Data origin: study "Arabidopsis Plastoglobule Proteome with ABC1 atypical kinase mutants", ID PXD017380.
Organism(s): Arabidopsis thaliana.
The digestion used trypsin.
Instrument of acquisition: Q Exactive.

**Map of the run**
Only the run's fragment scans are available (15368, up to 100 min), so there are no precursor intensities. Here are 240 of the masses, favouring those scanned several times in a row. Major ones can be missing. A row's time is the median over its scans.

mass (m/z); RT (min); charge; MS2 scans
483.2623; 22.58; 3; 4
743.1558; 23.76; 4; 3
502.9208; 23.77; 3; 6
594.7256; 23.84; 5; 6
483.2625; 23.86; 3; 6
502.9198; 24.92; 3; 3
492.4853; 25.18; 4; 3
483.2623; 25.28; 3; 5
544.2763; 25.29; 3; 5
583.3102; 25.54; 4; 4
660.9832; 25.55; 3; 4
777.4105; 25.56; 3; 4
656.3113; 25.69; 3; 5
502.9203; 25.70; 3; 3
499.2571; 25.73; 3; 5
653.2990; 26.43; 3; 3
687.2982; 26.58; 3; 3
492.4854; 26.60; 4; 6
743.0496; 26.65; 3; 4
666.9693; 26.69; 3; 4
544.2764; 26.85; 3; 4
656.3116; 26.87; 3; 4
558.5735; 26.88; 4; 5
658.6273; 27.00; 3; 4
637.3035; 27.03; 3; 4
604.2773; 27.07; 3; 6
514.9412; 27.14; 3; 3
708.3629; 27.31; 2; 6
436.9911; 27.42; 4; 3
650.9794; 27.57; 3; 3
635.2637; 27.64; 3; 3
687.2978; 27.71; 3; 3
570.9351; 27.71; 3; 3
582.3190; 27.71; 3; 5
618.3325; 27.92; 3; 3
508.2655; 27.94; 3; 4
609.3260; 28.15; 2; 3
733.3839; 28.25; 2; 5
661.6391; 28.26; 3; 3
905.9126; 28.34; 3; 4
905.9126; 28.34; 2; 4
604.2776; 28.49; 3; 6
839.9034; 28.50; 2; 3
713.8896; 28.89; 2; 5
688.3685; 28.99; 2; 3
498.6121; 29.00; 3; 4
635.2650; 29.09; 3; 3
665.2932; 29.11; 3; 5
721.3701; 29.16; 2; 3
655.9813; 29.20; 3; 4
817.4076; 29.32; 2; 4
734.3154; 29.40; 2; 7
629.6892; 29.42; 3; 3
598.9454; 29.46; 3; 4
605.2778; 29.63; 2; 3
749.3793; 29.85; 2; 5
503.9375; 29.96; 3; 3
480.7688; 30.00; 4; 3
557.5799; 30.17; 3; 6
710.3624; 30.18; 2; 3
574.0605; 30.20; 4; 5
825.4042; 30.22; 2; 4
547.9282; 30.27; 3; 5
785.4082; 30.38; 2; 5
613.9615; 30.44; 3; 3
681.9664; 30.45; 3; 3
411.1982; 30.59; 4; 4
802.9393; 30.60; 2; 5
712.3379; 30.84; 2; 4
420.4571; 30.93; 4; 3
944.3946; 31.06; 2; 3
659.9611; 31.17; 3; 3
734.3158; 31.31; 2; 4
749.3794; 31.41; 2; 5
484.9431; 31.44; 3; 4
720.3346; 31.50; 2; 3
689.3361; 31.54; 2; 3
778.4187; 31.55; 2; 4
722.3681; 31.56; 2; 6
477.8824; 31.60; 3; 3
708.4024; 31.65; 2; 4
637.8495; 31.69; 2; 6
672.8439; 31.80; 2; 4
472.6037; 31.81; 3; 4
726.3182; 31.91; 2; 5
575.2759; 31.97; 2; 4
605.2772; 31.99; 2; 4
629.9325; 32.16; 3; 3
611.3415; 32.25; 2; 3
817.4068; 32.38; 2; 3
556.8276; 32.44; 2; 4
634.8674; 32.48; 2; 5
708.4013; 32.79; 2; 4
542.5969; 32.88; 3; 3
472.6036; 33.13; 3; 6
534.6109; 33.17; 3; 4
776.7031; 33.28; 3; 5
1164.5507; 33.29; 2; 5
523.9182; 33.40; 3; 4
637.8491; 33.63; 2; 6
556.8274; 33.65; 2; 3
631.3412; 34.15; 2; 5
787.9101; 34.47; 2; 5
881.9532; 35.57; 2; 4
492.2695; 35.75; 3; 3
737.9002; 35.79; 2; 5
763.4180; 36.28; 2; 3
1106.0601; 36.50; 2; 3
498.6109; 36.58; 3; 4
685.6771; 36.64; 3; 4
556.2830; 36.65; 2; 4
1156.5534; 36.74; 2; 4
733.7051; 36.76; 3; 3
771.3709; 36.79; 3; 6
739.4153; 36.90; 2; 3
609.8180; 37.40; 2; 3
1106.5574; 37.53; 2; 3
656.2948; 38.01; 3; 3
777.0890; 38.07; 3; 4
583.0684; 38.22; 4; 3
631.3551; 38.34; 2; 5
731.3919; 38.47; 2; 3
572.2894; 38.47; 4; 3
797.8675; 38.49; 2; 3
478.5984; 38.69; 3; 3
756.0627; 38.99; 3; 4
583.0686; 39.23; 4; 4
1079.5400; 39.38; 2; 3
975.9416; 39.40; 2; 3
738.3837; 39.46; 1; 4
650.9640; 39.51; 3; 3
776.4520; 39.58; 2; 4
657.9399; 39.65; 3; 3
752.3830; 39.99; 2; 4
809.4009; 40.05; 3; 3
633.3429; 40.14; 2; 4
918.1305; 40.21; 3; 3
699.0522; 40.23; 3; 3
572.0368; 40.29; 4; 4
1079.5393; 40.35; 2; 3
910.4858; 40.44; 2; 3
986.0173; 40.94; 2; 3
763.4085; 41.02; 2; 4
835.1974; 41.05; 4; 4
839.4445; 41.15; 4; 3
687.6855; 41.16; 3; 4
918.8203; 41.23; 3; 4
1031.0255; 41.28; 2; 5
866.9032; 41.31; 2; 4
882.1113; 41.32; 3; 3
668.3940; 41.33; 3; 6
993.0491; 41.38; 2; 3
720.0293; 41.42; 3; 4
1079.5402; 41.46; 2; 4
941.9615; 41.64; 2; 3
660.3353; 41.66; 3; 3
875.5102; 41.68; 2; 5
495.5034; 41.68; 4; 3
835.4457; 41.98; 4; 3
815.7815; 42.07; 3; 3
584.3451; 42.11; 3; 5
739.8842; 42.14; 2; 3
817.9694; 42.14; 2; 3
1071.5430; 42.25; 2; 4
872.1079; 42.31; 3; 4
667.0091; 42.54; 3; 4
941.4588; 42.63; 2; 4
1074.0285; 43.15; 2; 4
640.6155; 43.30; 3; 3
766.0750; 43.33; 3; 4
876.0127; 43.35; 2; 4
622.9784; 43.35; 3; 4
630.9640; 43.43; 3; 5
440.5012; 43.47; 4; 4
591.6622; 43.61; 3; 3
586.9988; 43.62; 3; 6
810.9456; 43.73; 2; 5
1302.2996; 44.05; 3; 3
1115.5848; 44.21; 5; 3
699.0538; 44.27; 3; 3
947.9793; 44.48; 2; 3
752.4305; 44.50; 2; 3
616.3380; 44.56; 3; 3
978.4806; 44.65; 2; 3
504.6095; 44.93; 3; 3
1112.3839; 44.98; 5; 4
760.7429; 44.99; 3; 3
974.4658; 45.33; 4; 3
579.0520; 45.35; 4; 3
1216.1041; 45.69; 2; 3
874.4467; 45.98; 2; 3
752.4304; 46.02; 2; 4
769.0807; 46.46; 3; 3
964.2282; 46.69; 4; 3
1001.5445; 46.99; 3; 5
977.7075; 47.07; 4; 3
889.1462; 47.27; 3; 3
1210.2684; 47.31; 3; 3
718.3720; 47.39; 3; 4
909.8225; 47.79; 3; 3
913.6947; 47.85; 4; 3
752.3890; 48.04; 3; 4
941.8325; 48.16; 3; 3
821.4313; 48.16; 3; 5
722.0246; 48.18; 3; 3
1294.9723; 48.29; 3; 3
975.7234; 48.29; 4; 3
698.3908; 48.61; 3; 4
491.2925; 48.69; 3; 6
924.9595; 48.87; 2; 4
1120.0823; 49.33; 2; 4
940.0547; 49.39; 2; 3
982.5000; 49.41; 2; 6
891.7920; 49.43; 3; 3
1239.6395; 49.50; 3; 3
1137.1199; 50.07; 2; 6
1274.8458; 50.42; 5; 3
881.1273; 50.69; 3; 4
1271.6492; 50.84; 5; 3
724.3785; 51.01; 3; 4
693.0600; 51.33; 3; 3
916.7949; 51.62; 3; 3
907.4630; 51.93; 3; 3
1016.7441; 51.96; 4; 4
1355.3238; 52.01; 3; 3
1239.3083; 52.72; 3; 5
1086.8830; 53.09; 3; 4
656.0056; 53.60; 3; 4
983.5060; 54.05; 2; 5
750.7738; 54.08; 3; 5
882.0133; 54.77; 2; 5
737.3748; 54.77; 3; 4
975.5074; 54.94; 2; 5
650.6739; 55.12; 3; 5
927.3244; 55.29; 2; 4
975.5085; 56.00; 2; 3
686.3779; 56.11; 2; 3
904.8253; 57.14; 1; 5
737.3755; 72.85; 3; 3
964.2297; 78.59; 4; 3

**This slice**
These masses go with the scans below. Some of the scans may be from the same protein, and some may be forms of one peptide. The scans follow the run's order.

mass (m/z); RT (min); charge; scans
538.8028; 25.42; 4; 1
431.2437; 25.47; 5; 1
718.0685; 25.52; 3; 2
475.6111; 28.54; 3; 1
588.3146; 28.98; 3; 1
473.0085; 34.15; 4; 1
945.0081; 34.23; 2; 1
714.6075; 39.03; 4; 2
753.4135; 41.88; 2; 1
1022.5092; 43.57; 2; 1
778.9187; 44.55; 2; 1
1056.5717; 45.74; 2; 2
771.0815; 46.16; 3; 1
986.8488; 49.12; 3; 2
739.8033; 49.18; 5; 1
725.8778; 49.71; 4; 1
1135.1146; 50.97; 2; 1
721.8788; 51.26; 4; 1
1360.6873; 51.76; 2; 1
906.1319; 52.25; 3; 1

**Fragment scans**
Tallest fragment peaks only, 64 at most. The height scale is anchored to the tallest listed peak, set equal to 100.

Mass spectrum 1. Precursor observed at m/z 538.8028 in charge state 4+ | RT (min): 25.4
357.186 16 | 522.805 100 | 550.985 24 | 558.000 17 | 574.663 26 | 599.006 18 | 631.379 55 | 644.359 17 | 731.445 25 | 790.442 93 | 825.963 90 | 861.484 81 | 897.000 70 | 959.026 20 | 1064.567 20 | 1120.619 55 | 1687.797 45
Suggested sequence: M[Oxidation]VIAAAGAVKHEEVVEQVKK
Conf.: high, 90%
Close rivals: nothing close
Protein: Probable mitochondrial-processing peptidase subunit beta, mitochondrial (MPPbeta, Q42290)
Peak assignments:
ion	m/z
y5	631.379
y14²⁺	790.442
y15²⁺	825.963
y15³⁺	550.985
y16²⁺	861.484
y16³⁺	574.663
y17²⁺	897.000
parent-CH4SO⁴⁺	522.805

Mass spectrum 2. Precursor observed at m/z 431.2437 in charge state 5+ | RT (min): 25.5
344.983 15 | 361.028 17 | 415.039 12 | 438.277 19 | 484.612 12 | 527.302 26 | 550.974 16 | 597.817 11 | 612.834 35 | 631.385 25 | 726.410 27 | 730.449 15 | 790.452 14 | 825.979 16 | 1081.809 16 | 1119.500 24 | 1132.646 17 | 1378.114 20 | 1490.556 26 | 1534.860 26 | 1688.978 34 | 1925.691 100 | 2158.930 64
The same neutral mass as scan 1, at another charge and at about the same time. Recurring here: that scan's y5, y14²⁺ and y15³⁺.
Suggested sequence: M[Oxidation]VIAAAGAVKHEEVVEQVKK
Conf.: high, 90%
Close rivals: nothing close
Protein: Probable mitochondrial-processing peptidase subunit beta, mitochondrial (MPPbeta, Q42290)
Peak assignments:
ion	m/z
y5	631.385
y6	730.449
y10²⁺	612.834
y12²⁺	726.410
y12³⁺	484.612
y14²⁺	790.452
y14³⁺	527.302
y15³⁺	550.974
b12²⁺	597.817

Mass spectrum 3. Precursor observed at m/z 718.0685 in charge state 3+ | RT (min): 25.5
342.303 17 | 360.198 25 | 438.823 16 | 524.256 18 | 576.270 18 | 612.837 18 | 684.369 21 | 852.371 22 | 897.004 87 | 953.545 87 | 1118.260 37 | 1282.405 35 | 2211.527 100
Suggested sequence: M[Oxidation]VIAAAGAVKHEEVVEQVKK
Conf.: low, 60%
Close rivals: nothing close
Protein: Probable mitochondrial-processing peptidase subunit beta, mitochondrial (MPPbeta, Q42290), if the peptide is right
Peak assignments:
ion	m/z
y10²⁺	612.837
y17²⁺	897.004
y18²⁺	953.545
b3	360.198

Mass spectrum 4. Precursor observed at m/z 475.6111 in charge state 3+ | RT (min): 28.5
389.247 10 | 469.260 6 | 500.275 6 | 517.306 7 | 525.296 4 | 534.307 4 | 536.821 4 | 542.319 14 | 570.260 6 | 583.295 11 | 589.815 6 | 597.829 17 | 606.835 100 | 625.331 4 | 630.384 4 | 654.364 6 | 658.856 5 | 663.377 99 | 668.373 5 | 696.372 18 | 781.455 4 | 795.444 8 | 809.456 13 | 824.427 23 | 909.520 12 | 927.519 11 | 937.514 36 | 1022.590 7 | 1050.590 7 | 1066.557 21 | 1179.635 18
Suggested sequence: VIERPEAIQLEK
Conf.: very high, 99%
Close rivals: nothing close
Protein: ABC transporter B family member 29, chloroplastic (ABCB29, Q9LZB8)
Peak assignments:
ion	m/z
y3	389.247
y4	517.306
y5	630.384
y8	927.519
y9²⁺	542.319
y10²⁺	606.835
y11²⁺	663.377
b7	795.444
y4-NH3	500.275
y8-H2O	909.520
y10-H2O²⁺	597.829
y11-H2O²⁺	654.364

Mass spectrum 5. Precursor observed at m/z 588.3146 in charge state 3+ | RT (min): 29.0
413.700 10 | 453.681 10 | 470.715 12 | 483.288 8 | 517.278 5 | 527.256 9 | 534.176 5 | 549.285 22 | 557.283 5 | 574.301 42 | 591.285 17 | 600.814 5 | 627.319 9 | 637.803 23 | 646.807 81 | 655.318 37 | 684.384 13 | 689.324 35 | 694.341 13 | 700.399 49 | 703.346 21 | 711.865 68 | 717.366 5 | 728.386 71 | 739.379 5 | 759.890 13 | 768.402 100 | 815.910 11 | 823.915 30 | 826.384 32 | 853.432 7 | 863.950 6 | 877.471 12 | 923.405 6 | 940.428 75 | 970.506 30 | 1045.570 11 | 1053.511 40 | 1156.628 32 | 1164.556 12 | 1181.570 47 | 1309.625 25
Suggested sequence: VQIIQQINHDGEVNR
Conf.: very high, 99%
Close rivals: nothing close
Protein: Histone-binding protein MSI1 (MSI1, O22467)
Peak assignments:
ion	m/z
y4	517.278
y5	574.301
y6	689.324
y7	826.384
y7²⁺	413.700
y8	940.428
y8²⁺	470.715
y9	1053.511
y9²⁺	527.256
y10	1181.570
y10²⁺	591.285
y11	1309.625
y11²⁺	655.318
y12²⁺	711.865
y13²⁺	768.402
y8-NH3	923.405
y10-NH3	1164.556
y11-NH3²⁺	646.807
y12-NH3²⁺	703.346
y13-NH3²⁺	759.890
y14-NH3²⁺	823.915

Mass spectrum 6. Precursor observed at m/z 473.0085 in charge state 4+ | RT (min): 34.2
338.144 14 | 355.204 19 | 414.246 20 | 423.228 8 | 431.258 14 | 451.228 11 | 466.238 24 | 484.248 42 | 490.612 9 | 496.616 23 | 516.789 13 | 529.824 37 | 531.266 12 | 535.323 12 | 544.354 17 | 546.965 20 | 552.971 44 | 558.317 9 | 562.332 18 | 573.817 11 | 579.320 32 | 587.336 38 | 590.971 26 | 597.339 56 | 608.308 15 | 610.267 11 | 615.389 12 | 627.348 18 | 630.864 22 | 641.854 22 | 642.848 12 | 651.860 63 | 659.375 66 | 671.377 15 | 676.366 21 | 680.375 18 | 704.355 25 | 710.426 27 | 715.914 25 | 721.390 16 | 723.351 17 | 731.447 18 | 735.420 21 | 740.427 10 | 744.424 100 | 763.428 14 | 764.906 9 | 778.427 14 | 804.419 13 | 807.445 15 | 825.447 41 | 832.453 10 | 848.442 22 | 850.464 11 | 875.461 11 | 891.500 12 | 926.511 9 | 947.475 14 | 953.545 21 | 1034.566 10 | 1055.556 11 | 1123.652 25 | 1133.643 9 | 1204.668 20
Suggested sequence: TNWGIGHGIKDILEAHK
Conf.: very high, 99%
Close rivals: nothing close
Protein: Photosystem I P700 chlorophyll a apoprotein A1 (psaA, P56766)
Peak assignments:
ion	m/z
y3	355.204
y4	484.248
y5	597.339
y6	710.426
y7	825.447
y8	953.545
y10	1123.652
y10²⁺	562.332
y11²⁺	630.864
y12²⁺	659.375
y13²⁺	715.914
y14²⁺	744.424
y14³⁺	496.616
y4-H2O	466.238
y5-H2O	579.320
y7-H2O	807.445
y14-H2O²⁺	735.420

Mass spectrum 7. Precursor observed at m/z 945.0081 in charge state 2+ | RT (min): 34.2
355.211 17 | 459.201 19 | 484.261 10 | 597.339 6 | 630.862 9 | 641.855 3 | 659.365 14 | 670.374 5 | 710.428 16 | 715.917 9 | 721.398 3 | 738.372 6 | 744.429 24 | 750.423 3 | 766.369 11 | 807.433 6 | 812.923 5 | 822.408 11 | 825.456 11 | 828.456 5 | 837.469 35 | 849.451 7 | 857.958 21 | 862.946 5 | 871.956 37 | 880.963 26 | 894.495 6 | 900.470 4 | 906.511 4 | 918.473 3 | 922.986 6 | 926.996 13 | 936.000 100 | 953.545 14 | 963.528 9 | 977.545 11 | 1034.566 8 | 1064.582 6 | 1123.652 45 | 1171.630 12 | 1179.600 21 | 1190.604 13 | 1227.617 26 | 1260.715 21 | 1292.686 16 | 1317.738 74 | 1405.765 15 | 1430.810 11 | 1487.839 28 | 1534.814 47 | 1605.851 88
Same neutral mass as scan 6, in a different charge state and at about the same time. Shared peaks include scan 6's y6, y7, y8, y10, y11²⁺, y12²⁺, y13²⁺ and y14²⁺.
Suggested sequence: TNWGIGHGIKDILEAHK
Conf.: very high, 99%
Close rivals: nothing close
Protein: Photosystem I P700 chlorophyll a apoprotein A1 (psaA, P56766)
Peak assignments:
ion	m/z
y3	355.211
y4	484.261
y5	597.339
y6	710.428
y7	825.456
y8	953.545
y10	1123.652
y11	1260.715
y11²⁺	630.862
y12	1317.738
y12²⁺	659.365
y13	1430.810
y13²⁺	715.917
y14	1487.839
y14²⁺	744.429
y15²⁺	837.469
y16²⁺	894.495
b4	459.201
b7	766.369
b10	1064.582
b11	1179.600
b12	1292.686
b13	1405.765
b14	1534.814
b15	1605.851
b16²⁺	871.956
y7-H2O	807.433
y15-H2O²⁺	828.456
b9-H2O	918.473
b16-H2O²⁺	862.946
a7	738.372
parent-H2O²⁺	936.000

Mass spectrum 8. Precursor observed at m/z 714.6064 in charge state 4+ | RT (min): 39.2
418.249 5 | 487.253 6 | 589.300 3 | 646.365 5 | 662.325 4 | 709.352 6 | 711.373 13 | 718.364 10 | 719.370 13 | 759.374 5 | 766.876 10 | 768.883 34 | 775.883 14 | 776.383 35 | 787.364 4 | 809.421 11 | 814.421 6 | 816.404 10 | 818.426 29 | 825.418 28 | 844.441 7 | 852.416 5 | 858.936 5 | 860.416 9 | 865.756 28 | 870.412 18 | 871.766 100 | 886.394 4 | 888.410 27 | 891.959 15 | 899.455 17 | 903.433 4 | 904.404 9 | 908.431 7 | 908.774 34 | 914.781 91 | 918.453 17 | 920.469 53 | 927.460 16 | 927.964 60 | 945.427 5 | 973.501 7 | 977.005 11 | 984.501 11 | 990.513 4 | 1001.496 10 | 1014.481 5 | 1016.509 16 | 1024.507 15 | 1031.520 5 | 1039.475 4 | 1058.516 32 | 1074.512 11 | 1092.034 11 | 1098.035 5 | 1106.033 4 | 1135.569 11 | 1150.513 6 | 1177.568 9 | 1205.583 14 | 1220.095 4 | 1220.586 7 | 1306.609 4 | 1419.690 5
Suggested sequence: none found

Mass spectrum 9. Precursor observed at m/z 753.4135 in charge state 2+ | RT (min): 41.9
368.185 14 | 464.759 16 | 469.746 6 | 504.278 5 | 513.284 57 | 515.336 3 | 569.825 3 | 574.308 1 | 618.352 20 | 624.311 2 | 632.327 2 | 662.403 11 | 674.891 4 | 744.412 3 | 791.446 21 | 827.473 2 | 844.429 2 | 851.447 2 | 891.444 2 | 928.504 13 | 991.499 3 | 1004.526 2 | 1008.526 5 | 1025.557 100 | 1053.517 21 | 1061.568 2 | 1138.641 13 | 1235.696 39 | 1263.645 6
Suggested sequence: [Formyl]-EIPLPHEFILNR
Conf.: high, 90%
Close rivals: nothing close
Protein: Photosystem I P700 chlorophyll a apoprotein A1 (psaA, P56766)
Peak assignments:
ion	m/z
y4	515.336
y5	662.403
y6	791.446
y7	928.504
y7²⁺	464.759
y8	1025.557
y8²⁺	513.284
y9	1138.641
y9²⁺	569.825
y10	1235.696
y10²⁺	618.352
y11²⁺	674.891
b3	368.185
b7	844.429
b8	991.499
y8-NH3	1008.526
y8-H2O²⁺	504.278
parent-H2O²⁺	744.412

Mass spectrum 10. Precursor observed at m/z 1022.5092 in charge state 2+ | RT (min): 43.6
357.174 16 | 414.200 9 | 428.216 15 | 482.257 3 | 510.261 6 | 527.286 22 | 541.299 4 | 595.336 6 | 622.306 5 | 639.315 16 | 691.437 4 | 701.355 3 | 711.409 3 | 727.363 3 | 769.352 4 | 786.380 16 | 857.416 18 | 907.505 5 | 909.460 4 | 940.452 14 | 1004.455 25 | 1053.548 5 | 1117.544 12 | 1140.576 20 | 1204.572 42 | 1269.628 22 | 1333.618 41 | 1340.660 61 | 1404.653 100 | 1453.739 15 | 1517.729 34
Suggested sequence: VAINEIAESIM[Oxidation]AFNTNYK
Conf.: very high, 99%
Close rivals: nothing close
Protein: Probable mitochondrial-processing peptidase subunit beta, mitochondrial (MPPbeta, Q42290)
Peak assignments:
ion	m/z
y5	639.315
y6	786.380
y7	857.416
y8	1004.455
y9	1117.544
y10	1204.572
y11	1333.618
y12	1404.653
y13	1517.729
b5	527.286
b7	711.409
y6-NH3	769.352
y8-CH4SO	940.452
y9-CH4SO	1053.548
y10-CH4SO	1140.576
y12-CH4SO	1340.660
y13-CH4SO	1453.739
b5-NH3	510.261
b9-H2O	909.460
internal-AINE	428.216

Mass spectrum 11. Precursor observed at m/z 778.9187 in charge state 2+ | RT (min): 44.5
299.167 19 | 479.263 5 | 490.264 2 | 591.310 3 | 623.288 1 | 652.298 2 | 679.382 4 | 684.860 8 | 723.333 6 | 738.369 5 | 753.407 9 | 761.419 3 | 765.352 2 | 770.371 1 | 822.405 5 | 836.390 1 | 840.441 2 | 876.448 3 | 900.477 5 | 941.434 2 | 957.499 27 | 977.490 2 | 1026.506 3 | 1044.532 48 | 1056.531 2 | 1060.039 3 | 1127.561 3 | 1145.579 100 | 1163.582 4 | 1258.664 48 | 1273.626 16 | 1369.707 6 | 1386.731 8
Suggested sequence: GIQITSGFFQIW[Trp->Kynurenin]R
Conf.: high, 85%
Close rivals: nothing close
Protein: Photosystem I P700 chlorophyll a apoprotein A1 (psaA, P56766)
Peak assignments:
ion	m/z
y5	753.407
y6	900.477
y7	957.499
y8	1044.532
y9	1145.579
y10	1258.664
y11	1386.731
y9-H2O	1127.561
y11-NH3	1369.707
y11-H2O²⁺	684.860

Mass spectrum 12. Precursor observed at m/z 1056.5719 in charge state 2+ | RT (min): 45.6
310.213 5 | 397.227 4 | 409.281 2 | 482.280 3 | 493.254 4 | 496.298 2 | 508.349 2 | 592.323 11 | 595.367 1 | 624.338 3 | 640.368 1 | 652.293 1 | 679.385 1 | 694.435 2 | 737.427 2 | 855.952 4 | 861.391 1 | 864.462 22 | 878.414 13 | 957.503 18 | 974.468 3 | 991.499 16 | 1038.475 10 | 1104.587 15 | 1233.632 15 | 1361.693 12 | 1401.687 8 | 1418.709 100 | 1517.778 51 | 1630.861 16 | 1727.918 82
Suggested sequence: VVWPIVGQEILNGDVGGGFR
Conf.: very high, 99%
Close rivals: nothing close
Protein: Photosystem I P700 chlorophyll a apoprotein A1 (psaA, P56766)
Peak assignments:
ion	m/z
y5	493.254
y6	592.323
y9	878.414
y10	991.499
y11	1104.587
y12	1233.632
y13	1361.693
y14	1418.709
y15	1517.778
y16	1630.861
y17	1727.918
y17²⁺	864.462
y18²⁺	957.503
b4	482.280
b5	595.367
b6	694.435
y9-NH3	861.391
y10-NH3	974.468
y14-NH3	1401.687
y17-NH3²⁺	855.952
internal-PIV	310.213
internal-WPI	397.227
internal-VWPI	496.298
internal-PIVGQE	624.338

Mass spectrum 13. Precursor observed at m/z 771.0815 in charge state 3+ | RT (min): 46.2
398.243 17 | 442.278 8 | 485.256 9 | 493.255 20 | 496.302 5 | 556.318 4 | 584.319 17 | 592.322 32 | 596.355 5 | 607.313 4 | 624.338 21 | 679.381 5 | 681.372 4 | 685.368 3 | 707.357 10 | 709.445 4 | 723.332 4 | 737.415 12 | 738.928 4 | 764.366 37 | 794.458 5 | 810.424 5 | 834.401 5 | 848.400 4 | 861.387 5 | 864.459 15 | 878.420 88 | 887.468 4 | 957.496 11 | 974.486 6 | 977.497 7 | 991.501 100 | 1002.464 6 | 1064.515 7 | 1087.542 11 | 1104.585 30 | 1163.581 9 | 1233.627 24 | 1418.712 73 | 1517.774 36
Relative to scan 12, this peptide measures about 199.09 Da heavier. Shared peaks include scan 12's y9, y10, y11, y12, y14, y15, y17²⁺ and y18²⁺. Moved by the same mass: that scan's b4 to 681.372 (b6 here), b5 to 794.458 (b7 here).
Suggested sequence: AQVVWPIVGQEILNGDVGGGFR
Conf.: very high, 99%
Close rivals: nothing close
Protein: Photosystem I P700 chlorophyll a apoprotein A1 (psaA, P56766)
Peak assignments:
ion	m/z
y5	493.255
y6	592.322
y7	707.357
y8	764.366
y9	878.420
y10	991.501
y11	1104.585
y12	1233.627
y14	1418.712
y15	1517.774
y17²⁺	864.459
y18²⁺	957.496
b4	398.243
b5	584.319
b6	681.372
b7	794.458
y9-NH3	861.387
y10-NH3	974.486
y11-NH3	1087.542
internal-PIVGQE	624.338

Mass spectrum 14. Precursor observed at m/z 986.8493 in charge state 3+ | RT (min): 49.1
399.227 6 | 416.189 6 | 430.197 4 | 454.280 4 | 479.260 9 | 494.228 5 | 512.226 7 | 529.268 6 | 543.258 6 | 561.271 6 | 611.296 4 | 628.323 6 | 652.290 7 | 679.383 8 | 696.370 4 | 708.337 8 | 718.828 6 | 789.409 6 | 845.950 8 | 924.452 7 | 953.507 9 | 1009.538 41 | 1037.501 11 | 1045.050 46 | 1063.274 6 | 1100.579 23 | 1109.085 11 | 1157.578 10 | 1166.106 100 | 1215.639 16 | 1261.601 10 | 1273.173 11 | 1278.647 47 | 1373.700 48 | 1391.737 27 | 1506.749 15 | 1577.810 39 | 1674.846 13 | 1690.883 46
Suggested sequence: VLDSNVNQALDVLADILQNSKFEEQR
Conf.: very high, 99%
Close rivals: nothing close
Protein: Probable mitochondrial-processing peptidase subunit beta, mitochondrial (MPPbeta, Q42290)
Peak assignments:
ion	m/z
y4	561.271
y5	708.337
y8	1037.501
y10	1278.647
y11	1391.737
y11²⁺	696.370
y12	1506.749
y13	1577.810
y13²⁺	789.409
y14	1690.883
y14²⁺	845.950
y17²⁺	1009.538
y18²⁺	1045.050
y19²⁺	1109.085
y20²⁺	1166.106
y21²⁺	1215.639
y24²⁺	1373.700
b5	529.268
b6	628.323
y4-H2O	543.258
y10-NH3	1261.601
y19-NH3²⁺	1100.579
y20-NH3²⁺	1157.578
b5-NH3	512.226
b6-NH3	611.296
b9-NH3	924.452
internal-ALDV	399.227
internal-LDSN	430.197

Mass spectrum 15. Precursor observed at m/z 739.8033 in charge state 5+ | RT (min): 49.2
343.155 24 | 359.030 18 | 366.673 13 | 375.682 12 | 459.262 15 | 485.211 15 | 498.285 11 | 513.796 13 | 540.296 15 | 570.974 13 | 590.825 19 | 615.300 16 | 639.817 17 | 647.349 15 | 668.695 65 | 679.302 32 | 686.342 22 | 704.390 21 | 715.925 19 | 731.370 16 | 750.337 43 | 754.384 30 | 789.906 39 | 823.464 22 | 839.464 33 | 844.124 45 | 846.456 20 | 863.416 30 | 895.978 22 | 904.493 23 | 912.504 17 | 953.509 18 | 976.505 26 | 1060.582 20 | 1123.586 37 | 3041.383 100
Suggested sequence: GGLDPVTGGLWLTDIAHHHLAIAILFLIAGHM[Oxidation]YR
Conf.: low, 60%
Close rivals: nothing close
Protein: Photosystem I P700 chlorophyll a apoprotein A1 (psaA, P56766), if the peptide is right
Peak assignments:
ion	m/z
y3	485.211
y5	679.302
y6	750.337
y7	863.416
y8	976.505
y9	1123.586
b4	343.155
b9	754.384
y5-CH4SO	615.300
y6-CH4SO	686.342
y8-CH4SO	912.504

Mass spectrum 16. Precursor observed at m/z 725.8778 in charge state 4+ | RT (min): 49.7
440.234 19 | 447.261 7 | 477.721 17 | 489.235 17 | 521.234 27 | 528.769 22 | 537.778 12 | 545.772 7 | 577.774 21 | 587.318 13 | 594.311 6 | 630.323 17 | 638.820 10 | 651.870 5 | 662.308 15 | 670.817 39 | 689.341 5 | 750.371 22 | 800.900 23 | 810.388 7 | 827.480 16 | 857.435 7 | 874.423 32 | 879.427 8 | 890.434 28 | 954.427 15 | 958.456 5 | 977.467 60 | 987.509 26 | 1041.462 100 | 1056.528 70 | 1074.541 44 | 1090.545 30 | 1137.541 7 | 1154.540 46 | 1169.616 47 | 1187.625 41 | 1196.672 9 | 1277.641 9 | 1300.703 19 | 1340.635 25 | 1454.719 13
Suggested sequence: VFSAHFGQLSIIFLWLSGM[Oxidation]YFHGAR
Conf.: very high, 99%
Close rivals: nothing close
Protein: Photosystem I P700 chlorophyll a apoprotein A1 (psaA, P56766)
Peak assignments:
ion	m/z
y4	440.234
y6	750.371
y8	954.427
y8²⁺	477.721
y9	1041.462
y9²⁺	521.234
y10	1154.540
y10²⁺	577.774
y11	1340.635
y11²⁺	670.817
y13²⁺	800.900
y14²⁺	857.435
b6	689.341
b8	874.423
b9	987.509
b10	1074.541
b10²⁺	537.778
b11	1187.625
b11²⁺	594.311
b12	1300.703
y8-CH4SO	890.434
y9-CH4SO	977.467
y9-CH4SO²⁺	489.235
y10-CH4SO	1090.545
y11-CH4SO²⁺	638.820
y11-NH3²⁺	662.308
b10-H2O	1056.528
b10-H2O²⁺	528.769
b11-H2O	1169.616

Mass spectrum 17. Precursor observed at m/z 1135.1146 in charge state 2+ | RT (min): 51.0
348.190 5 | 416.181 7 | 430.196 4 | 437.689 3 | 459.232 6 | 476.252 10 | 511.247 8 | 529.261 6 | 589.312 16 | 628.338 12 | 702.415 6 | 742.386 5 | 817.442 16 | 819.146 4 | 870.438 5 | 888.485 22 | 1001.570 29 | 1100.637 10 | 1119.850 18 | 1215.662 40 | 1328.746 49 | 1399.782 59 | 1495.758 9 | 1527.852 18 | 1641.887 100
Against scan 14, the neutral mass is about 689.31 Da lighter. Recurring here: that scan's b5 and b6. Moved by the same mass: scan 14's y8 to 348.190 (y3 here), y11 to 702.415 (y6 here), y12 to 817.442 (y7 here), y13 to 888.485 (y8 here), y14 to 1001.570 (y9 here).
Suggested sequence: VLDSNVNQALDVLADILQNSK
Conf.: very high, 99%
Close rivals: nothing close
Protein: Probable mitochondrial-processing peptidase subunit beta, mitochondrial (MPPbeta, Q42290)
Peak assignments:
ion	m/z
y3	348.190
y4	476.252
y6	702.415
y7	817.442
y8	888.485
y9	1001.570
y10	1100.637
y11	1215.662
y12	1328.746
y13	1399.782
y14	1527.852
y15	1641.887
b5	529.261
b6	628.338
b7	742.386
b8	870.438
b5-H2O	511.247
internal-DSNV	416.181
internal-LDSN	430.196

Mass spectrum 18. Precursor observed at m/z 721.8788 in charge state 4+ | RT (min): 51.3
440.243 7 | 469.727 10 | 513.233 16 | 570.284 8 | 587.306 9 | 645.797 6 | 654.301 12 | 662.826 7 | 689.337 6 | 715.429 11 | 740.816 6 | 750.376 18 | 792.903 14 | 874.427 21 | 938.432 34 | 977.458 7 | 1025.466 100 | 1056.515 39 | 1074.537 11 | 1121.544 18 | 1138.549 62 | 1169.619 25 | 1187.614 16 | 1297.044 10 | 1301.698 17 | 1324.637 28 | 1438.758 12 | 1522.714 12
Against scan 16, this peptide measures about 16.00 Da lighter. Shared peaks include that scan's b6, b8, b10, b11, y4 and y6. Moved by the same mass, divided by the ion's charge: that scan's y8 to 938.432, y8²⁺ to 469.727, y9 to 1025.466, y9²⁺ to 513.233, y10 to 1138.549.
Suggested sequence: VFSAHFGQLSIIFLWLSGMYFHGAR
Conf.: very high, 99%
Close rivals: nothing close
Protein: Photosystem I P700 chlorophyll a apoprotein A1 (psaA, P56766)
Peak assignments:
ion	m/z
y4	440.243
y5	587.306
y6	750.376
y8	938.432
y8²⁺	469.727
y9	1025.466
y9²⁺	513.233
y10	1138.549
y11	1324.637
y11²⁺	662.826
y13²⁺	792.903
b6	689.337
b8	874.427
b10	1074.537
b11	1187.614
y5-NH3	570.284
y11-NH3²⁺	654.301
b10-H2O	1056.515
b11-H2O	1169.619

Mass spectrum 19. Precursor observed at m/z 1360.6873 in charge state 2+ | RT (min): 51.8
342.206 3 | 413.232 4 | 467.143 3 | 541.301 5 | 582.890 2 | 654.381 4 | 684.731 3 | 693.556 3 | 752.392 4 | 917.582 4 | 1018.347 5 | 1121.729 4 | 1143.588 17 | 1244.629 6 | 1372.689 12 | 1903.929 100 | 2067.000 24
Suggested sequence: DLLAQLYPSFAEGATPFFTLNW[Trp->Kynurenin]SK
Conf.: very low, 35%
Close rivals: nothing close
Protein: Photosystem I P700 chlorophyll a apoprotein A1 (psaA, P56766), if the peptide is right
Peak assignments:
ion	m/z
y6	752.392
y9	1143.588
y10	1244.629
y12	1372.689
y17	1903.929
y18	2067.000
b3	342.206
b4	413.232
b5	541.301
b6	654.381

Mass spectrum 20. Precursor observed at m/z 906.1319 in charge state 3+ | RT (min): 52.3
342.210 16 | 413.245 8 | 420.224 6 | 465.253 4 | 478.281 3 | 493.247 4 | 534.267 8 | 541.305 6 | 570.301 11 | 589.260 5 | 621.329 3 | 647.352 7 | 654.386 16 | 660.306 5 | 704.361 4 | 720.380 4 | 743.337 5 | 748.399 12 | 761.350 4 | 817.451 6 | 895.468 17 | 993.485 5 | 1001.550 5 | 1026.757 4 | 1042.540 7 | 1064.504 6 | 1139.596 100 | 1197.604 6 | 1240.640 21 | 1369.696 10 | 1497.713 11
Suggested sequence: DLLAQLYPSFAEGATPFFTLNWSK
Conf.: very high, 99%
Close rivals: nothing close
Protein: Photosystem I P700 chlorophyll a apoprotein A1 (psaA, P56766)
Peak assignments:
ion	m/z
y3	420.224
y4	534.267
y5	647.352
y6	748.399
y7	895.468
y8	1042.540
y9	1139.596
y9²⁺	570.301
y10	1240.640
b4	413.245
b5	541.305
b6	654.386
b7	817.451
b9	1001.550
internal-TPFF	493.247
internal-PSFAEG	589.260

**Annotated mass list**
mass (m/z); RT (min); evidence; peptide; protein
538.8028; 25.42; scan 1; M[Oxidation]VIAAAGAVKHEEVVEQVKK; MPPbeta
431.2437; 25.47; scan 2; M[Oxidation]VIAAAGAVKHEEVVEQVKK; MPPbeta
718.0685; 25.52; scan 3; M[Oxidation]VIAAAGAVKHEEVVEQVKK (uncertain); MPPbeta, if the peptide is right
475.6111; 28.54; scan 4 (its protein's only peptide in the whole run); VIERPEAIQLEK; ABCB29 (rests on one peptide)
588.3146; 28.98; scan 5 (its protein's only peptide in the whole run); VQIIQQINHDGEVNR; MSI1 (rests on one peptide)
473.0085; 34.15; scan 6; TNWGIGHGIKDILEAHK; psaA
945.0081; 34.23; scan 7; TNWGIGHGIKDILEAHK; psaA
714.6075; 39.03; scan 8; unassigned; -
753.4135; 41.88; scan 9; [Formyl]-EIPLPHEFILNR; psaA
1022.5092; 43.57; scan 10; VAINEIAESIM[Oxidation]AFNTNYK; MPPbeta
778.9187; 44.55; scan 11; GIQITSGFFQIW[Trp->Kynurenin]R; psaA
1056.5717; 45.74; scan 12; VVWPIVGQEILNGDVGGGFR; psaA
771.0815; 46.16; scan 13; AQVVWPIVGQEILNGDVGGGFR; psaA
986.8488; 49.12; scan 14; VLDSNVNQALDVLADILQNSKFEEQR; MPPbeta
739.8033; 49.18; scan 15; GGLDPVTGGLWLTDIAHHHLAIAILFLIAGHM[Oxidation]YR (uncertain); psaA, if the peptide is right
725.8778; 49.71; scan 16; VFSAHFGQLSIIFLWLSGM[Oxidation]YFHGAR; psaA
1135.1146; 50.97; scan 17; VLDSNVNQALDVLADILQNSK; MPPbeta
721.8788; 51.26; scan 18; VFSAHFGQLSIIFLWLSGMYFHGAR; psaA
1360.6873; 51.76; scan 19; DLLAQLYPSFAEGATPFFTLNW[Trp->Kynurenin]SK (only a guess); psaA, if the peptide is right
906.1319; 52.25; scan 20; DLLAQLYPSFAEGATPFFTLNWSK; psaA

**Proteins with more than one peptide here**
- Scans 1, 2, 10, 14 and 17: 4 peptides of Probable mitochondrial-processing peptidase subunit beta, mitochondrial (MPPbeta, Q42290). These scans cover residues 185-210, 279-298 and 383-400 of its 531 residues. Scan 3 may belong here too.
- Scans 6, 7, 9, 11, 12, 13, 16, 18 and 20: 7 peptides of Photosystem I P700 chlorophyll a apoprotein A1 (psaA, P56766). These scans cover residues 70-94, 112-146, 233-268 and 311-327 of its 750 residues. Scans 15 and 19 may belong here too.